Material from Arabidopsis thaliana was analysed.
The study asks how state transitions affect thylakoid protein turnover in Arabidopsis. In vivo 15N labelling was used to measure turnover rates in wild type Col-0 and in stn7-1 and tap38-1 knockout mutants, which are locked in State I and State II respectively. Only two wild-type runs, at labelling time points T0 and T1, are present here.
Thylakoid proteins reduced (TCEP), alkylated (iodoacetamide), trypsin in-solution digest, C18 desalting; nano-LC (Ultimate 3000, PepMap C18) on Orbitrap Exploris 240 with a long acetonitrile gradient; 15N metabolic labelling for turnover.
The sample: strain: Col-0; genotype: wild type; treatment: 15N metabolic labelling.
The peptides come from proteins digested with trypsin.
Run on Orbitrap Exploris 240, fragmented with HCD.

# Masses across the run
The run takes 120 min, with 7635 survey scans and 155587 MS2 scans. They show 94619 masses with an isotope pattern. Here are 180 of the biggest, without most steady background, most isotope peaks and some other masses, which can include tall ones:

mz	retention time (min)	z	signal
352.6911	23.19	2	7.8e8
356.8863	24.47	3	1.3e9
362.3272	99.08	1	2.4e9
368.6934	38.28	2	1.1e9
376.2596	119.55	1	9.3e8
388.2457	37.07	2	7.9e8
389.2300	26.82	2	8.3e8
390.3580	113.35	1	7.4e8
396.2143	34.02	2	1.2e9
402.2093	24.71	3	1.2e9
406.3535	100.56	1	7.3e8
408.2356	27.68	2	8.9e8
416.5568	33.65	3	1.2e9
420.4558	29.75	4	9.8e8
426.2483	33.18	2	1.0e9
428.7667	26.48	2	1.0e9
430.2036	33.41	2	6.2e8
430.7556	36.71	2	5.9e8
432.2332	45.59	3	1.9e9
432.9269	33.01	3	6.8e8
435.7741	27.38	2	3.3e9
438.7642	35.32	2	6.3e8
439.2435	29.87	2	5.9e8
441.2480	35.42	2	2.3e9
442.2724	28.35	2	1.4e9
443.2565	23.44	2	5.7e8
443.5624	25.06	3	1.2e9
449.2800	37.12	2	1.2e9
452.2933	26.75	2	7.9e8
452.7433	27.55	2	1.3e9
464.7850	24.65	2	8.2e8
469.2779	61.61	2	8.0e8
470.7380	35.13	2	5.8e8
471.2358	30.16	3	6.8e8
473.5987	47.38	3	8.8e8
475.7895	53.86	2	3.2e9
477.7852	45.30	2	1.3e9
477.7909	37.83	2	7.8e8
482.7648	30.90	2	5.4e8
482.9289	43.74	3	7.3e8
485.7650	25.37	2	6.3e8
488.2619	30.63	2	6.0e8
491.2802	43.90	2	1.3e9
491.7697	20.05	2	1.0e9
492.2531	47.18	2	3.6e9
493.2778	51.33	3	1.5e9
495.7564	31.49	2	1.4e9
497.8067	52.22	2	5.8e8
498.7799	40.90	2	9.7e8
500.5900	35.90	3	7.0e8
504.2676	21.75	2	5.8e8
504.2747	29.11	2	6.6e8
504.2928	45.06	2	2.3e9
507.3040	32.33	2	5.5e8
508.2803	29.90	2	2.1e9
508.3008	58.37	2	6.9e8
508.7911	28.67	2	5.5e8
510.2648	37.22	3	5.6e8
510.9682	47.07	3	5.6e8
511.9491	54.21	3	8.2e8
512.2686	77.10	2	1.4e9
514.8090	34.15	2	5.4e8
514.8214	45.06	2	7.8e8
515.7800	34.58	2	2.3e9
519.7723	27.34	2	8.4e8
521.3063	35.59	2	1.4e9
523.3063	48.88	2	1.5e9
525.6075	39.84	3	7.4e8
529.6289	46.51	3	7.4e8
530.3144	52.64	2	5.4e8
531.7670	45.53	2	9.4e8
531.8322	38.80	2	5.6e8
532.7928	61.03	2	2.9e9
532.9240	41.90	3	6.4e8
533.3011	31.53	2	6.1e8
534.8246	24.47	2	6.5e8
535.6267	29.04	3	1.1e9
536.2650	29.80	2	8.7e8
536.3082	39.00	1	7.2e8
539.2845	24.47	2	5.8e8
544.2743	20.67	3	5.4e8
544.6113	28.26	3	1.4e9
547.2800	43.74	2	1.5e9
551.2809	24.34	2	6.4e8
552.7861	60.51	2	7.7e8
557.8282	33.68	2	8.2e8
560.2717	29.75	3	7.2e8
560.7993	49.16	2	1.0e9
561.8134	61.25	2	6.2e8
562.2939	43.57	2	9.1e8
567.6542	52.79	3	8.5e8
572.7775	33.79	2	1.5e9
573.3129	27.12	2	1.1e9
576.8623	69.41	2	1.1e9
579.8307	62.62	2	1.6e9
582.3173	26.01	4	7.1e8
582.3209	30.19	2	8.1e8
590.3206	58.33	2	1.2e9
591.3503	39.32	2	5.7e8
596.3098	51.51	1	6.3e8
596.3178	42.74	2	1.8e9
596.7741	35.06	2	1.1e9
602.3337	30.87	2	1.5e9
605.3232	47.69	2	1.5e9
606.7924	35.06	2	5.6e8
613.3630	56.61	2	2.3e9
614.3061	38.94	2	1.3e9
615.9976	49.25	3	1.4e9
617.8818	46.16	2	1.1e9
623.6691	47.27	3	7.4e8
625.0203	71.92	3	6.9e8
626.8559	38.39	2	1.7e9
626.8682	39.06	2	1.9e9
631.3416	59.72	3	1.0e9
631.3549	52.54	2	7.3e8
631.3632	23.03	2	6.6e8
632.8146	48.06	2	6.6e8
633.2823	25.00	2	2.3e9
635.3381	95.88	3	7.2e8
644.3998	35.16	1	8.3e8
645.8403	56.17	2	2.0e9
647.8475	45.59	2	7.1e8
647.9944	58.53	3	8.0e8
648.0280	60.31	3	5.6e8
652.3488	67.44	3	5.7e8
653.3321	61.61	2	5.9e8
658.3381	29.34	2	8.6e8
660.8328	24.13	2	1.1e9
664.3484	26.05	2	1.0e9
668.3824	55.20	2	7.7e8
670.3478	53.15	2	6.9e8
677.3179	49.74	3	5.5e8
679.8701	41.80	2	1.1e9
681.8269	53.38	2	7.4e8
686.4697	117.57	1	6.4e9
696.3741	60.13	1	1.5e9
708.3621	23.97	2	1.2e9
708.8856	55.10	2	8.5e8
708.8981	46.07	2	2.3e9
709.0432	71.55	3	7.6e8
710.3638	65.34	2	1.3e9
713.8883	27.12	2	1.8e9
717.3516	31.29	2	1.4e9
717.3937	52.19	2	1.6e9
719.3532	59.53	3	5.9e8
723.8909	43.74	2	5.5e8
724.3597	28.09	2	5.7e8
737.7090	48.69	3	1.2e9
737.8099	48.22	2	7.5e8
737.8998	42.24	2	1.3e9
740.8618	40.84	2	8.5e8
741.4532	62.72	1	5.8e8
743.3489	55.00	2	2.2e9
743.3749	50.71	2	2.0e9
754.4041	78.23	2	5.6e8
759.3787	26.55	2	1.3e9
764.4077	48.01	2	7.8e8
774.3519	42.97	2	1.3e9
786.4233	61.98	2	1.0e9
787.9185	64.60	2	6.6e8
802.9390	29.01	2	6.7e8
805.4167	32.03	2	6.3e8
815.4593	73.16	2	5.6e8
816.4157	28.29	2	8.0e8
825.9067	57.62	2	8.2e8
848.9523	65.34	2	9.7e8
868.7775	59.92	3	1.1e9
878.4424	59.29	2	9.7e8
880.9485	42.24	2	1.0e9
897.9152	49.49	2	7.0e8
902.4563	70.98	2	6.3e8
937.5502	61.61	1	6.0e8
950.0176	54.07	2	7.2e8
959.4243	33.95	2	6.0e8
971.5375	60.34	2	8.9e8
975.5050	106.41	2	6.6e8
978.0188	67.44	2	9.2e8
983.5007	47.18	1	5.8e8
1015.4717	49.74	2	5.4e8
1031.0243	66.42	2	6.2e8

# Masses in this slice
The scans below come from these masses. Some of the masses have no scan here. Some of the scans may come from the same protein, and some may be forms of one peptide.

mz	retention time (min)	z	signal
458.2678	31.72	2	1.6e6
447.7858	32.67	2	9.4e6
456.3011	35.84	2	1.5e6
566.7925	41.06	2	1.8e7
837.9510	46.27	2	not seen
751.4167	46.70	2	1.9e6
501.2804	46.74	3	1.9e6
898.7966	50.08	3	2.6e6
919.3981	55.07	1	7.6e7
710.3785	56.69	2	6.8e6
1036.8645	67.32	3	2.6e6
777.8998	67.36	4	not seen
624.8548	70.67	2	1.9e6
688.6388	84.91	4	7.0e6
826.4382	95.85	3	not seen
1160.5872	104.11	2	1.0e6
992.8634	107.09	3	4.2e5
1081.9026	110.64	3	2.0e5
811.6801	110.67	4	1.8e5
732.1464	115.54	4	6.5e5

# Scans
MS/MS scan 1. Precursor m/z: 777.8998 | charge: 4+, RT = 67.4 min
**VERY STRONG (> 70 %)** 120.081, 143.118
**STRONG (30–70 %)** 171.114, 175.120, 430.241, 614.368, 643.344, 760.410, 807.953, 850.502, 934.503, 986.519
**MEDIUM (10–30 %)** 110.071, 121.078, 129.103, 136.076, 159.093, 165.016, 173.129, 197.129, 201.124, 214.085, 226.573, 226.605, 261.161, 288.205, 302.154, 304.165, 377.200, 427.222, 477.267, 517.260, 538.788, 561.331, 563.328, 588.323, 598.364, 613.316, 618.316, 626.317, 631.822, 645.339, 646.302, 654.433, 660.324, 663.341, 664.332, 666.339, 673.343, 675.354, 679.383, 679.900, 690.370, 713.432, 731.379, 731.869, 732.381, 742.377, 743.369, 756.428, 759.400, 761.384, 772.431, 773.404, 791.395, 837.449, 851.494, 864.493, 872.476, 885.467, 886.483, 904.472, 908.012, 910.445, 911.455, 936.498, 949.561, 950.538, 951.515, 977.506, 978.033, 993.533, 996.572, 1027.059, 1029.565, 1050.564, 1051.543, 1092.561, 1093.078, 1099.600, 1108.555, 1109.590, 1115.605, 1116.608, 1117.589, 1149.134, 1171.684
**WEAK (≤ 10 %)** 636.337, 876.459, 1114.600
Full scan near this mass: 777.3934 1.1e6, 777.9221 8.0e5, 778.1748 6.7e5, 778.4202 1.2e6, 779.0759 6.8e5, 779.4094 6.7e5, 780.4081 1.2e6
Peak annotations: 110.07 imm(H) | 143.12 a2 | 171.11 b2 | 175.12 y1 | 304.17 y2 | 626.32 y5-NH3 | 631.82 b13-NH3 2+ | 643.34 y5 | 756.43 y6 | 773.40 precursor-H2O 4+ | 885.47 y7 | 986.52 y8 | 1099.60 y9
Call: GLSSDLQSGHVVVSAQVESELTELPLEER [90%]

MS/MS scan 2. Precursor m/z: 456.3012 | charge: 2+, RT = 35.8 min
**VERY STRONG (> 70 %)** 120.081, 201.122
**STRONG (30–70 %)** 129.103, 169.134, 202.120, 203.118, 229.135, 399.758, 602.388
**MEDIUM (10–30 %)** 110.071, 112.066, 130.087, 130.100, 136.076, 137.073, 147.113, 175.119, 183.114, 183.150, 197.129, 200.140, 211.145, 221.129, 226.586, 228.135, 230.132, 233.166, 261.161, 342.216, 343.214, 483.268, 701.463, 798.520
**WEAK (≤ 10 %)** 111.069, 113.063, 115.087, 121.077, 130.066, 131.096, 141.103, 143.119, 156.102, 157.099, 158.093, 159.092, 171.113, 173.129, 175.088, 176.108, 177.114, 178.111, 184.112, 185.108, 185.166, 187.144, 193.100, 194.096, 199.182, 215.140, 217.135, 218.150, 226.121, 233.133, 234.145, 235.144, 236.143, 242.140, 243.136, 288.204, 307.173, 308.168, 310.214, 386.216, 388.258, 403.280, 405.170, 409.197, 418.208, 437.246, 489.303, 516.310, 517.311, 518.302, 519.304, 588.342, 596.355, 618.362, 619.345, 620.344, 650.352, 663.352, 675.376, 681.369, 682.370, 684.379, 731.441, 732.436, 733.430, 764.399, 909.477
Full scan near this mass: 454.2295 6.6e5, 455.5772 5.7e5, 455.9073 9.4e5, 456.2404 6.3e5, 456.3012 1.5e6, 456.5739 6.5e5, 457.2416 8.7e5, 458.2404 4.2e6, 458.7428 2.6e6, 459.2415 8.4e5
Peak annotations: 129.10 y1-H2O | 130.09 y1-NH3 | 147.11 y1 | 183.15 a2 | 200.14 y2-H2O | 201.12 y2-NH3 | 211.15 b2 | 218.15 y2 | 310.21 b3 | 388.26 y4 | 399.76 y8 2+ | 489.30 y5 | 602.39 y6 | 701.46 y7 | 798.52 y8
Call: LPVLTAVAK [99%]

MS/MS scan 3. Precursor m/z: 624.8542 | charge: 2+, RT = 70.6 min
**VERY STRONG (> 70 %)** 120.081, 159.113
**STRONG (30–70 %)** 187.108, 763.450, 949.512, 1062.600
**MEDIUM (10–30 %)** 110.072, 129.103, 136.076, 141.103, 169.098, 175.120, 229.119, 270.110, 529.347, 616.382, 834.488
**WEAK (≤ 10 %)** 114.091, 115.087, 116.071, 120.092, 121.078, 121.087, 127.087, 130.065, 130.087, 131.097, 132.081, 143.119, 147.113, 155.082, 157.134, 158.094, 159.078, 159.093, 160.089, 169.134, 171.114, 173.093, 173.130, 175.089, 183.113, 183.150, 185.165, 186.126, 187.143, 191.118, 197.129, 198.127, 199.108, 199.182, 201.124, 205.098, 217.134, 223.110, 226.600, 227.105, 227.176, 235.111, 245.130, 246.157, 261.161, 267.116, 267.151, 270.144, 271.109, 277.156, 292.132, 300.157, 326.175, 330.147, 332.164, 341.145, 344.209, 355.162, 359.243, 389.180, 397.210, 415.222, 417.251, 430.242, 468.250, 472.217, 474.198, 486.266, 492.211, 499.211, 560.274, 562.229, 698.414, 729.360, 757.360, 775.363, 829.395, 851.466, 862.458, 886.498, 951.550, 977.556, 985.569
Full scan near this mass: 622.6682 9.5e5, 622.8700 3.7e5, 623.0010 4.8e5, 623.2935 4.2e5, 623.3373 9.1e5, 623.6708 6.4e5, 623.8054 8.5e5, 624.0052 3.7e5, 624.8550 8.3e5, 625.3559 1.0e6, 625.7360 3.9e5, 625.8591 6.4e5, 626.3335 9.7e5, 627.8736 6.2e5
Peak annotations: 120.08 imm(F) | 143.12 GI-CO internal | 158.09 y1-NH3 | 159.11 a2 | 169.10 b2-H2O | 171.11 GI internal | 175.12 y1 | 187.11 b2 | 199.18 II-CO internal | 201.12 LD-CO internal | 227.18 II internal | 229.12 LD internal | 235.11 FS internal | 246.16 y2 | 292.13 FSG internal | 300.16 LDA internal | 359.24 y3 | 397.21 b4-H2O | 415.22 b4 | 468.25 b5-H2O | 529.35 y5 | 616.38 y6 | 763.45 y7 | 834.49 y8 | 949.51 y9 | 1062.60 y10
Call: SVLDAFSGIIAR [99%]

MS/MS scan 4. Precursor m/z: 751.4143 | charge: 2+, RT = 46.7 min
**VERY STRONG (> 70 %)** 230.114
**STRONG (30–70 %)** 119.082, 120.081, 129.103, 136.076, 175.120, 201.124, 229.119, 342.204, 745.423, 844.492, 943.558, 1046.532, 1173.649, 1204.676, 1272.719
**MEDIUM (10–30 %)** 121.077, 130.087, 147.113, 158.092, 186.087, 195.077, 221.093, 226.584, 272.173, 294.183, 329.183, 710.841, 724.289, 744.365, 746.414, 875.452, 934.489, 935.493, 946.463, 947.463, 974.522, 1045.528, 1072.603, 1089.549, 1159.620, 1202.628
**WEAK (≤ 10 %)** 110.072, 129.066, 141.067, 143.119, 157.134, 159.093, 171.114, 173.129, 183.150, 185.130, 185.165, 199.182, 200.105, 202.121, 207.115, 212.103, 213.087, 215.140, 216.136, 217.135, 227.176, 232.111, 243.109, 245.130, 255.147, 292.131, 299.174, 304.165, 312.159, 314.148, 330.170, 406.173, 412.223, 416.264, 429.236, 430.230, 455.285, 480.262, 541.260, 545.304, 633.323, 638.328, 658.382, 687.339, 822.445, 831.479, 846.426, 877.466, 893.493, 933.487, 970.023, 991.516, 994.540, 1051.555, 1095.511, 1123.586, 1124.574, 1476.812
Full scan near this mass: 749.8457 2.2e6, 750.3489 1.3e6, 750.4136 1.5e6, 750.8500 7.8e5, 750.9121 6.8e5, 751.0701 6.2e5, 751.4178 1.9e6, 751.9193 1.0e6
Peak annotations: 158.09 y1-NH3 | 175.12 y1 | 202.12 a2 | 212.10 b2-H2O | 213.09 b2-NH3 | 230.11 b2 | 312.16 b3-NH3 | 329.18 b3 | 412.22 b4-H2O | 416.26 y3 | 429.24 VTEV internal | 430.23 b4 | 541.26 b5-H2O | 545.30 y4 | 745.42 y6 | 844.49 y7 | 943.56 y8 | 1072.60 y9 | 1173.65 y10 | 1272.72 y11
Call: TQVTEVVSLEIQR [99%]
Looks chimeric with: NAQNYAIGSKPLTAALNVYSR, charge 3, m/z 751.07; its peaks: 186.09 b2 | 314.15 b3 | 638.33 y5 | 822.45 y7 | 893.49 y8 | 994.54 y9 | 1204.68 y11 | 1476.81 y14

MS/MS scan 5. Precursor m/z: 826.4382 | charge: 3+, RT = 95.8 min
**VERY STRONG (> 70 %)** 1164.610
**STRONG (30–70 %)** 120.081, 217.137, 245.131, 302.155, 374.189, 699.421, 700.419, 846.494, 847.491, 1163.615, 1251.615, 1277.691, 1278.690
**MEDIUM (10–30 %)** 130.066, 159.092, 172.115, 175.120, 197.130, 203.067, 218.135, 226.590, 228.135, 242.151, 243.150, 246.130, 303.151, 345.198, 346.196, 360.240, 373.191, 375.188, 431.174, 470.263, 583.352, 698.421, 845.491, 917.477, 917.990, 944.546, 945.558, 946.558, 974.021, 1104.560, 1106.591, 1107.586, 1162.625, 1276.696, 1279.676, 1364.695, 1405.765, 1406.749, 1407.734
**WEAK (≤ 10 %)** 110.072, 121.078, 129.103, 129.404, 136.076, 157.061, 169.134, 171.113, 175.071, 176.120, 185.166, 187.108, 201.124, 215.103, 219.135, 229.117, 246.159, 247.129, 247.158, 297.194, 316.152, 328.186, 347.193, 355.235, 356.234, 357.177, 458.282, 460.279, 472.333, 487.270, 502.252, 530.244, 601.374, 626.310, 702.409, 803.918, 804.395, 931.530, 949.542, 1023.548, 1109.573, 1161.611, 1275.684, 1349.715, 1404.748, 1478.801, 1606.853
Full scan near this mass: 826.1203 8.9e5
Peak annotations: 120.08 imm(F) | 175.07 a2 | 175.12 y1 | 203.07 b2 | 316.15 b3 | 360.24 y3 | 431.17 b4 | 502.25 a5 | 530.24 b5 | 601.37 y5 | 626.31 y10 2+ | 803.92 y13 2+ | 917.48 y15 2+ | 974.02 y16 2+ | 1023.55 y17 2+ | 1104.56 y9 | 1251.62 y10 | 1364.70 y11 | 1606.85 y13
Call: SDIDVINLELIFC[+57.0215]DLDQIGKR via the M+1 peak [99%]

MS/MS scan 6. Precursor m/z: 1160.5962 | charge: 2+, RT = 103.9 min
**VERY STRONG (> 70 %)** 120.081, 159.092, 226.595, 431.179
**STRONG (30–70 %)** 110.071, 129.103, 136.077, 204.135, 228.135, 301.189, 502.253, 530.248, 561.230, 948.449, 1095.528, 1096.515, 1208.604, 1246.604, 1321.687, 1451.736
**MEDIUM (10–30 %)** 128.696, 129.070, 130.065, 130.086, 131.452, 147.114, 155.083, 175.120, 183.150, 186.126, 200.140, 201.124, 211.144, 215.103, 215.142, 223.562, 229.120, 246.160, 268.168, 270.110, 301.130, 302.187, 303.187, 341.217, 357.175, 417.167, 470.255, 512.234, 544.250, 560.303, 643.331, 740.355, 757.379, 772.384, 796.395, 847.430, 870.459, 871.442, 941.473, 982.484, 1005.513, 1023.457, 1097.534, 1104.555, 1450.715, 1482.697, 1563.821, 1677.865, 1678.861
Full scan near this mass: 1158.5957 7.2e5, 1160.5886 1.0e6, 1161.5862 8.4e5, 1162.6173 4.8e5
Peak annotations: 120.08 imm(F) | 129.10 y1-H2O | 130.09 y1-NH3 | 147.11 y1 | 186.13 y2-H2O | 204.14 y2 | 431.18 b4 | 502.25 a5 | 512.23 b5-H2O | 530.25 b5 | 560.30 y5 | 643.33 b6 | 740.36 b7-NH3 | 757.38 b7 | 870.46 b8 | 948.45 y8 | 982.48 b9-NH3 | 1095.53 y9 | 1208.60 y10 | 1321.69 y11 | 1450.72 y12 | 1563.82 y13 | 1677.87 y14 | 1678.86 y14 13C
Call: SDIDVINLELIFC[+57.0215]DLDQIGK [99%]

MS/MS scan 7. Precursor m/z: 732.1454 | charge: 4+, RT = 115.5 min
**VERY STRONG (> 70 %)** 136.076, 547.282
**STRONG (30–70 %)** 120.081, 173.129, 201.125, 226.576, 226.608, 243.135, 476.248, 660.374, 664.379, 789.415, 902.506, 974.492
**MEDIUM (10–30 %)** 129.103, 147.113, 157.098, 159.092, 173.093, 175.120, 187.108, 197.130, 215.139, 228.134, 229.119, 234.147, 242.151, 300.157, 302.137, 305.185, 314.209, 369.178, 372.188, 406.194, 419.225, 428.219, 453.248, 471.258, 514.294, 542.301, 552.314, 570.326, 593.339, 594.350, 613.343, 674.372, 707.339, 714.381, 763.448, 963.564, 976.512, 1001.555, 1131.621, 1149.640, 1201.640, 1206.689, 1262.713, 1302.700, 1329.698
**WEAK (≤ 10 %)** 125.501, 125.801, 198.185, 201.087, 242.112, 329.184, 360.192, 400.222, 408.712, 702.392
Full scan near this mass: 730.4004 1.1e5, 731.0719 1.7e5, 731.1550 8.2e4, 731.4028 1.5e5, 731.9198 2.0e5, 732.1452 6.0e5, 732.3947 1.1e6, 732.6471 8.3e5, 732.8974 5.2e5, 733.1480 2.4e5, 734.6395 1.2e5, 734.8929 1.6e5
Peak annotations: 129.10 a2 | 136.08 imm(Y) | 147.11 y1 | 157.10 b2 | 173.09 AT internal | 173.13 SI-CO internal | 197.13 LT-H2O internal | 201.09 AE internal | 201.13 SI internal | 215.14 LT internal | 228.13 b3 | 229.12 EV internal | 234.15 y2 | 242.15 AAV internal | 243.14 LE internal | 300.16 AEV internal | 302.14 TAE internal | 305.19 y3 | 314.21 SIL internal | 329.18 b4 | 400.22 b5 | 419.23 y4 | 453.25 b6-H2O | 471.26 b6 | 476.25 y5 | 547.28 y6 | 552.31 b7-H2O | 570.33 b7 | 660.37 y7 | 789.42 y8 | 902.51 y9 | 974.49 b11-H2O | 1001.56 y10 | 1201.64 y12 | 1302.70 y13 | 1329.70 b14-H2O
Call: VGATAAVYTASILEYLTAEVLELAGNASK [99%]

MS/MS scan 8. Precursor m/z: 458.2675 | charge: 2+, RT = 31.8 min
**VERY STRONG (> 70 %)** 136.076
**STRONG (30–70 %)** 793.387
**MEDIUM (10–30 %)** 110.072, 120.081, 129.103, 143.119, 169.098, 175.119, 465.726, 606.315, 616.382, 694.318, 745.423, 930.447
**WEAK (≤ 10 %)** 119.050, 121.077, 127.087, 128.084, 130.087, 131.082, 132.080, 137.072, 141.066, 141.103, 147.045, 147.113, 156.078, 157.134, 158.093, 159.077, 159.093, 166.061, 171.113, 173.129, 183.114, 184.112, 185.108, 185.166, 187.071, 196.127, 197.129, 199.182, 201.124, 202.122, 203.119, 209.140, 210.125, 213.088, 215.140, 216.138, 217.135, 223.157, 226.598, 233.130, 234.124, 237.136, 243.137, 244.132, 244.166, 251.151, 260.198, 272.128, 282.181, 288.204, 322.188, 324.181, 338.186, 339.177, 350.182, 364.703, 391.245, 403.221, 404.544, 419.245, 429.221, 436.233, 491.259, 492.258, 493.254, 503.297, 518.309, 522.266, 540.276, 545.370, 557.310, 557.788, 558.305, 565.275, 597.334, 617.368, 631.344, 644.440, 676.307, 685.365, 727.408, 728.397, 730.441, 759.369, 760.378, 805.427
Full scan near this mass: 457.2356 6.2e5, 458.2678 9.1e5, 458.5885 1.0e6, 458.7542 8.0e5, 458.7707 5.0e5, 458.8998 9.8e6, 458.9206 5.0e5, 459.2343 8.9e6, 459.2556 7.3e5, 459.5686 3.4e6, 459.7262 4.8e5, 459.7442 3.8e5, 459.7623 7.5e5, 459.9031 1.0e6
Peak annotations: 143.12 a2 | 158.09 y1-NH3 | 171.11 b2 | 175.12 y1 | 288.20 y2 | 364.70 y6-NH3 2+ | 503.30 y4 | 616.38 y5 | 727.41 y6-H2O | 728.40 y6-NH3 | 745.42 y6
Call: GLELNTLR [90%]

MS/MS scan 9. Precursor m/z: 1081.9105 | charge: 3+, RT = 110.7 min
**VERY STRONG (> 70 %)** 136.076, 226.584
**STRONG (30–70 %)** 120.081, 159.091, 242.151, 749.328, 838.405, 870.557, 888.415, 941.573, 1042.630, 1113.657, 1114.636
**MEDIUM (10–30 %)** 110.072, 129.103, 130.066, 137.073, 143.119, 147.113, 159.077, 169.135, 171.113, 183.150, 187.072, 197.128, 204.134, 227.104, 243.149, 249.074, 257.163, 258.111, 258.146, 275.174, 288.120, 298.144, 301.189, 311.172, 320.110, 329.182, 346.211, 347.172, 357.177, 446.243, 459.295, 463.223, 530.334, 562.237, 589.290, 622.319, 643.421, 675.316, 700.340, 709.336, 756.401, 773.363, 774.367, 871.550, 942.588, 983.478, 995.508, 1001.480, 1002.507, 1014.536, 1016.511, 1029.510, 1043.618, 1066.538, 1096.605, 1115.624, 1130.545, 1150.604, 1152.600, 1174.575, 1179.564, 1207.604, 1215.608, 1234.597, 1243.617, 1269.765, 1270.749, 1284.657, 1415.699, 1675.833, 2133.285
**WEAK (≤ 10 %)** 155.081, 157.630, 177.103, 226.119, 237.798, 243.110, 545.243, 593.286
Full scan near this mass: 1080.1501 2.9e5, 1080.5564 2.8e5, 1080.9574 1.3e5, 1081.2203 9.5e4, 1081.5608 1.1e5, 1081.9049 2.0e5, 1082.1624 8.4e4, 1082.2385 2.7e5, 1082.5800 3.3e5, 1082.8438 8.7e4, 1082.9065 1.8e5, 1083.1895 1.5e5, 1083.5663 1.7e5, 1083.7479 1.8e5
Peak annotations: 129.10 y1-H2O | 143.12 a2 | 147.11 y1 | 171.11 b2 | 257.16 y2-H2O | 258.11 AEG internal | 258.15 b3 | 275.17 y2 | 288.12 GET internal | 329.18 y3-NH3 | 346.21 y3 | 357.18 VAEG internal | 459.30 y4 | 530.33 y5 | 643.42 y6 | 773.36 b8 | 870.56 y9 | 941.57 y10 | 983.48 b10-H2O | 1001.48 b10 | 1042.63 y11 | 1113.66 y12 | 1215.61 b12 | 1269.77 y14 | 1284.66 b13-H2O | 1415.70 b14-H2O
Call: LGSGETLDDILTSMNQVAEGVATAGAVIALAQK [99%]

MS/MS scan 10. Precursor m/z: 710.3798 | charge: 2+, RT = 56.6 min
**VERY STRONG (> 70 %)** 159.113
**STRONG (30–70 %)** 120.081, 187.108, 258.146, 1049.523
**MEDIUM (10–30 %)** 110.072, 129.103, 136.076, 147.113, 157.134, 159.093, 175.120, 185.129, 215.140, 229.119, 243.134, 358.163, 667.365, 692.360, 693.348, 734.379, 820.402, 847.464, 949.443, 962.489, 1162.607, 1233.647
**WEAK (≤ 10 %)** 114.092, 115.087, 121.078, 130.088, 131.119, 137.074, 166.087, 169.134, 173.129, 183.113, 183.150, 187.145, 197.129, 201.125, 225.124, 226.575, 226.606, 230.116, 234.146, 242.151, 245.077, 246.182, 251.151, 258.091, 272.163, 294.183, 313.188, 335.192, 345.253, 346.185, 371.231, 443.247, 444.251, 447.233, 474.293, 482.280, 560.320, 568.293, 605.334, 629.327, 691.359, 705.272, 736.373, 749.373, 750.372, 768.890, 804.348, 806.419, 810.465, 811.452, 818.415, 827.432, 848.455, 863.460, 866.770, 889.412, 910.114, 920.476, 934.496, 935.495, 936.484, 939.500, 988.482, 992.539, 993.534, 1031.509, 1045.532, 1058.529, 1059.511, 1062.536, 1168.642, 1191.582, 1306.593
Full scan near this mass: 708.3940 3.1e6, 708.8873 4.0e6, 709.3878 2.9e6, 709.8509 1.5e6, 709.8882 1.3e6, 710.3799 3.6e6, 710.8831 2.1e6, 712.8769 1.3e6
Peak annotations: 129.10 y1-H2O | 130.09 y1-NH3 | 147.11 y1 | 159.11 a2 | 187.11 b2 | 246.18 y2 | 258.15 b3 | 272.16 ALS internal | 345.25 y3 | 371.23 b4 | 474.29 y4 | 605.33 y5 | 734.38 y6 | 847.46 y7 | 962.49 y8 | 1031.51 y9-H2O | 1049.52 y9 | 1162.61 y10 | 1233.65 y11
Call: SVALSDLEMEVVK [99%]
Looks chimeric with: IDELEEMLTGNR, charge 2, m/z 710.34; its peaks: 175.12 y1 | 229.12 b2 | 346.19 y3 | 358.16 b3 | 447.23 y4 | 560.32 y5 | 691.36 y6 | 820.40 y7 | 949.44 y8 | 1306.59 y11

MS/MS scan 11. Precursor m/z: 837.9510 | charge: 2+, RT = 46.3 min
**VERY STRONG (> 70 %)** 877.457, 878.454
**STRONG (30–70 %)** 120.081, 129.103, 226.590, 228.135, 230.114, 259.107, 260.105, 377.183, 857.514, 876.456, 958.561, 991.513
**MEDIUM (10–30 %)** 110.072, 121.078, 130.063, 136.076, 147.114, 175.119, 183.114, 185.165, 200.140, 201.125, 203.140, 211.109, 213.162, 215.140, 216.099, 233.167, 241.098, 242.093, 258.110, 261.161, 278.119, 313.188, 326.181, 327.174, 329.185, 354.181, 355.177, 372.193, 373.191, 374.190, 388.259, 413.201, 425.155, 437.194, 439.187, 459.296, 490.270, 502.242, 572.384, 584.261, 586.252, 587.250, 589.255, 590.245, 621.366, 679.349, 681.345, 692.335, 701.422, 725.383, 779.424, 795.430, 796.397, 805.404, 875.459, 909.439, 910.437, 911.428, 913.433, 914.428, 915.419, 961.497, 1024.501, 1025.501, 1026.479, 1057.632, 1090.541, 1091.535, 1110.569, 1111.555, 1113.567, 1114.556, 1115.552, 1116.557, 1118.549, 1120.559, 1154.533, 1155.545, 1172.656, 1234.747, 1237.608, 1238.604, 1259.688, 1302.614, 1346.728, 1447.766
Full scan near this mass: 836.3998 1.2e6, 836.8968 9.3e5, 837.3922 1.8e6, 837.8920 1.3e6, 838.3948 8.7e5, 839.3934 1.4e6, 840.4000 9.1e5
Peak annotations: 129.10 y1-H2O | 147.11 y1 | 200.14 a2 | 211.11 b2-NH3 | 228.14 b2 | 329.19 b3 | 388.26 y4 | 459.30 y5 | 572.38 y6 | 701.42 y7 | 857.51 y9 | 958.56 y10 | 1057.63 y11 | 1172.66 y12 | 1259.69 y13 | 1346.73 y14 | 1447.77 y15
Call: INTSSDVTGVEIAGALK [99%]

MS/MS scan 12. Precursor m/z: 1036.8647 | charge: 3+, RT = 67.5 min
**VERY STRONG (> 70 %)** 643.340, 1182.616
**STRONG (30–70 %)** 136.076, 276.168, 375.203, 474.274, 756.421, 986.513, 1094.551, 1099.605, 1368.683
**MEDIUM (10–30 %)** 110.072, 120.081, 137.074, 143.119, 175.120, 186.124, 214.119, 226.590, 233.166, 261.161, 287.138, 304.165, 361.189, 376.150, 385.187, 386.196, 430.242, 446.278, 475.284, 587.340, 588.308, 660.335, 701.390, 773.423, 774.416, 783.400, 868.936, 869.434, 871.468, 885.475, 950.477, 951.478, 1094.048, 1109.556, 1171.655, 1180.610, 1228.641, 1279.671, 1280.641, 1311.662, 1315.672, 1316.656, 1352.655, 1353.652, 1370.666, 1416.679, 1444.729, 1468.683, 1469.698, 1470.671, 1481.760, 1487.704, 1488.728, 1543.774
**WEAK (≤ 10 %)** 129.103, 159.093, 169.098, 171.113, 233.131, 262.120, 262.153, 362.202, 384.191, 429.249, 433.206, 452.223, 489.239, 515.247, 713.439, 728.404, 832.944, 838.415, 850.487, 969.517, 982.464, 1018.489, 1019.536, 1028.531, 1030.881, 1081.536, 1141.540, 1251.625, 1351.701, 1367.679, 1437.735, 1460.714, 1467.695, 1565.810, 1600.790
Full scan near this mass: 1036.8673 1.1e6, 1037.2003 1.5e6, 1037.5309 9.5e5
Same neutral mass as scan 1, in a different charge state and at about the same time. Recurring here: scan 1's b2, y1, y2, y5, y6, y7, y8 and y9.
Peak annotations: 110.07 imm(H) | 143.12 a2 | 171.11 b2 | 175.12 y1 | 287.14 y2-NH3 | 304.17 y2 | 433.21 y3 | 643.34 y5 | 756.42 y6 | 783.40 b16 2+ | 832.94 b17 2+ | 885.48 y7 | 982.46 b10 | 986.51 y8 | 1081.54 b11 | 1099.61 y9 | 1180.61 b12 | 1228.64 y10 | 1279.67 b13 | 1315.67 y11 | 1316.66 y24-NH3 2+ | 1437.74 b15 | 1444.73 y12 | 1460.71 y27-H2O 2+ | 1543.77 y13 | 1565.81 b16
Call: GLSSDLQSGHVVVSAQVESELTELPLEER [99%]

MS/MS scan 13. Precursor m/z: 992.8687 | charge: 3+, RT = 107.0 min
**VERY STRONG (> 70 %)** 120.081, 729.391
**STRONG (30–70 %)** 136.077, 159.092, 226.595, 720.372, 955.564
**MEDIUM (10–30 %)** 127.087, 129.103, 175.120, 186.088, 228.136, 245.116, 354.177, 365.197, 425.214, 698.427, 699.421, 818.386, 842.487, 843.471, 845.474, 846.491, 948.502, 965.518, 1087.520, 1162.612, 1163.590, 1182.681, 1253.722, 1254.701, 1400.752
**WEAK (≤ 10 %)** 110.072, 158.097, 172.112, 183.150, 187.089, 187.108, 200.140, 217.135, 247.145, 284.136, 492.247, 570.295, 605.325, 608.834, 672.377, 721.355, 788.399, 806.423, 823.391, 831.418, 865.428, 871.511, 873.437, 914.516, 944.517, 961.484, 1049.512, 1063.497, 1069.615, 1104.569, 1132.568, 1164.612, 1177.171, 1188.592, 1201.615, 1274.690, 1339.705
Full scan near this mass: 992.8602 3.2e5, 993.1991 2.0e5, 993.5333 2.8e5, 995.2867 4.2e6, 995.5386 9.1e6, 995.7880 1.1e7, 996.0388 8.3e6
Peak annotations: 120.08 imm(F) | 175.12 y1 | 186.09 b3 | 365.20 y6 2+ | 425.21 b6-H2O | 729.39 y6 | 842.49 y7 | 955.56 y8 | 1087.52 b12 | 1164.61 y20-NH3 2+ | 1182.68 y10 | 1253.72 y11
Call: AGGASVSTDLIDVQNFFANIILPELQSR via the M+1 peak [85%] or AGGASVSTDLIDVQN[+0.9840]FFANIILPELQSR [5%]
The 1 Da shift has two readings: isotope or deamidation.

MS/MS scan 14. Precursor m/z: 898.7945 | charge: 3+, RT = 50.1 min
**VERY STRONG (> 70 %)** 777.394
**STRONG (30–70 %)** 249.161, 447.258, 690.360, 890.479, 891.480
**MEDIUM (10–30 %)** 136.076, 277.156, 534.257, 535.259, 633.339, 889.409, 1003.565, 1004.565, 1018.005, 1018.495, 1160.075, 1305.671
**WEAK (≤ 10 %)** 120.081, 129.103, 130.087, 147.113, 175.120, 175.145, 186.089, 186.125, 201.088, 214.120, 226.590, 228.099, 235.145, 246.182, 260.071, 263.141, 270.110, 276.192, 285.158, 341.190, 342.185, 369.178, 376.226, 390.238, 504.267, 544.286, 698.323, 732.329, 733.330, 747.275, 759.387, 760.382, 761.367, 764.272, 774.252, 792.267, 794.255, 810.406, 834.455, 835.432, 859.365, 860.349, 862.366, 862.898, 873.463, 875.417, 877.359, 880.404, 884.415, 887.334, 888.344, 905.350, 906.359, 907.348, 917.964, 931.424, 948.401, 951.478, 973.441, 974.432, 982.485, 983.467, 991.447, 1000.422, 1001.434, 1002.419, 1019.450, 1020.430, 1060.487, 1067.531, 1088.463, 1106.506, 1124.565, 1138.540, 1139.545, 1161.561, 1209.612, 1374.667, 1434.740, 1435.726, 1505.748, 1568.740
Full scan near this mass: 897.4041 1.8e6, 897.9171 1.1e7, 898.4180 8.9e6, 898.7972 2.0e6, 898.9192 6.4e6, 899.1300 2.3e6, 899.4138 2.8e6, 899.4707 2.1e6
Peak annotations: 129.10 y1-H2O | 130.09 y1-NH3 | 136.08 imm(Y) | 147.11 y1 | 246.18 y2 | 249.16 a2 | 277.16 b2 | 285.16 VAN internal | 376.23 b3 | 447.26 b4 | 504.27 y4 | 544.29 b5-NH3 | 917.96 y16 2+ | 951.48 y8 | 982.49 y17 2+ | 1018.01 y18 2+ | 1067.53 y19 2+ | 1124.57 y20 2+ | 1160.08 y21 2+ | 1209.61 y22 2+ | 1305.67 y11 | 1505.75 y13
Call: IYVANVAETDLAEPEKNAYVEEVK [99%]

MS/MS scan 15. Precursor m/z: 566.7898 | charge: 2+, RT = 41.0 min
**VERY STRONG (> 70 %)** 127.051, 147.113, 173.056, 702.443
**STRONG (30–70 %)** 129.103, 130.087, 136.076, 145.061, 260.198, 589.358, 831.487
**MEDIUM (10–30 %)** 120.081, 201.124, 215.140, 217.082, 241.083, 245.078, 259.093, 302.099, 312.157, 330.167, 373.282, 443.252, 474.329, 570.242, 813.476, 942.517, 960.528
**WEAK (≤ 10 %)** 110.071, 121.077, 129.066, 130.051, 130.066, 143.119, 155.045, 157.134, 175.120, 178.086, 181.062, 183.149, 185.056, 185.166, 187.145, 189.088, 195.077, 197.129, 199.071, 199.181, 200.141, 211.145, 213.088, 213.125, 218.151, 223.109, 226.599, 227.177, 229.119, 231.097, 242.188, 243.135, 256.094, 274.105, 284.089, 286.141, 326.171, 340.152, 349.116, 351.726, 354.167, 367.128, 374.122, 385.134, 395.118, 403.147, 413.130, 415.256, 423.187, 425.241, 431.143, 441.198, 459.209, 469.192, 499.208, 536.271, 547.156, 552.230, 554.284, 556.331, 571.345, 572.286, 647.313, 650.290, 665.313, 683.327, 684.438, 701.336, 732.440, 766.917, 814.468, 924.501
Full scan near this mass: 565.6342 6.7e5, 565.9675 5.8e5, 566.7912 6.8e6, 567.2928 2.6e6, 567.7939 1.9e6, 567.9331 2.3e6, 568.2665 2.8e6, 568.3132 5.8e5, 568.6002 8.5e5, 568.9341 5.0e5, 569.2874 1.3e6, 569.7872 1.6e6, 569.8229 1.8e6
Peak annotations: 129.10 y1-H2O | 130.09 y1-NH3 | 145.06 a2 | 147.11 y1 | 155.05 b2-H2O | 173.06 b2 | 187.15 TL-CO internal | 189.09 DT-CO internal | 197.13 TL-H2O internal | 199.07 DT-H2O internal | 199.18 LI-CO internal | 201.12 LD-CO internal | 215.14 TL internal | 217.08 DT internal | 227.18 LI internal | 229.12 LD internal | 231.10 EE-CO internal | 241.08 EE-H2O internal | 242.19 y2-H2O | 243.14 EL internal | 245.08 DE internal | 259.09 EE internal | 260.20 y2 | 274.11 a3 | 284.09 b3-H2O | 302.10 b3 | 312.16 LDT-H2O internal | 330.17 LDT internal | 351.73 y6 2+ | 373.28 y3 | 374.12 DEE internal | 403.15 a4 | 413.13 b4-H2O | 431.14 b4 | 443.25 LDTL internal | 459.21 ELDT internal | 474.33 y4 | 571.35 y5-H2O | 589.36 y5 | 684.44 y6-H2O | 702.44 y6 | 813.48 y7-H2O | 831.49 y7 | 942.52 y8-H2O | 960.53 y8
Call: GDEELDTLIK [99%]

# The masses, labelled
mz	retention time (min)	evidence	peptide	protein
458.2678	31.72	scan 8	GLELNTLR	GLY1
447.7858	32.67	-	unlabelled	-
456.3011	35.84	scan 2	LPVLTAVAK	GLY1
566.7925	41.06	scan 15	GDEELDTLIK	H2AV (or a close relative)
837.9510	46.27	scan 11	INTSSDVTGVEIAGALK	GLY1
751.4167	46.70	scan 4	TQVTEVVSLEIQR	CAS
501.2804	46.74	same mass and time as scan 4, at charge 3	TQVTEVVSLEIQR	CAS
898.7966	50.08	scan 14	IYVANVAETDLAEPEKNAYVEEVK	ENGD-2
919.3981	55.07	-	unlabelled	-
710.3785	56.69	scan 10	SVALSDLEMEVVK	ENGD-2
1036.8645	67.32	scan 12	GLSSDLQSGHVVVSAQVESELTELPLEER	ENGD-2
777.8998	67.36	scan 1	GLSSDLQSGHVVVSAQVESELTELPLEER	ENGD-2
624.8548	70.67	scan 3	SVLDAFSGIIAR	TAAC
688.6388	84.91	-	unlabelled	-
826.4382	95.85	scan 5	SDIDVINLELIFC[+57.0215]DLDQIGKR via the M+1 peak	ENGD-2
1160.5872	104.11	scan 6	SDIDVINLELIFC[+57.0215]DLDQIGK	ENGD-2
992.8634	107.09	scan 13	AGGASVSTDLIDVQNFFANIILPELQSR via the M+1 peak	CAS
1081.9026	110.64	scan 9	LGSGETLDDILTSMNQVAEGVATAGAVIALAQK	GLY1
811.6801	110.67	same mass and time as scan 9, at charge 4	LGSGETLDDILTSMNQVAEGVATAGAVIALAQK	GLY1
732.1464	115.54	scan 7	VGATAAVYTASILEYLTAEVLELAGNASK	H2AV (or a close relative)

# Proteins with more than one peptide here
- Scans 1, 5, 6, 10, 12 and 14: 5 peptides of Obg-like ATPase 1 (ENGD-2, F4I3J0). These scans cover residues 175-195, 235-247 and 258-310 of its 421 residues.
- Scans 2, 8, 9 and 11: 4 peptides of Glycerol-3-phosphate dehydrogenase [NAD(+)] 2, chloroplastic (GLY1, Q949Q0). These scans cover residues 195-202, 263-279, 351-383 and 388-396 of its 420 residues.
- Scans 4 and 13: 2 peptides of Exportin-2 (CAS, Q9ZPY7). These scans cover residues 406-418 and 449-476 of its 972 residues.
- Scans 7 and 15: 2 peptides of Histone H2A variant 1 (H2AV, O23628). These scans cover residues 58-86 and 104-113 of its 136 residues. Each could also come from a close relative.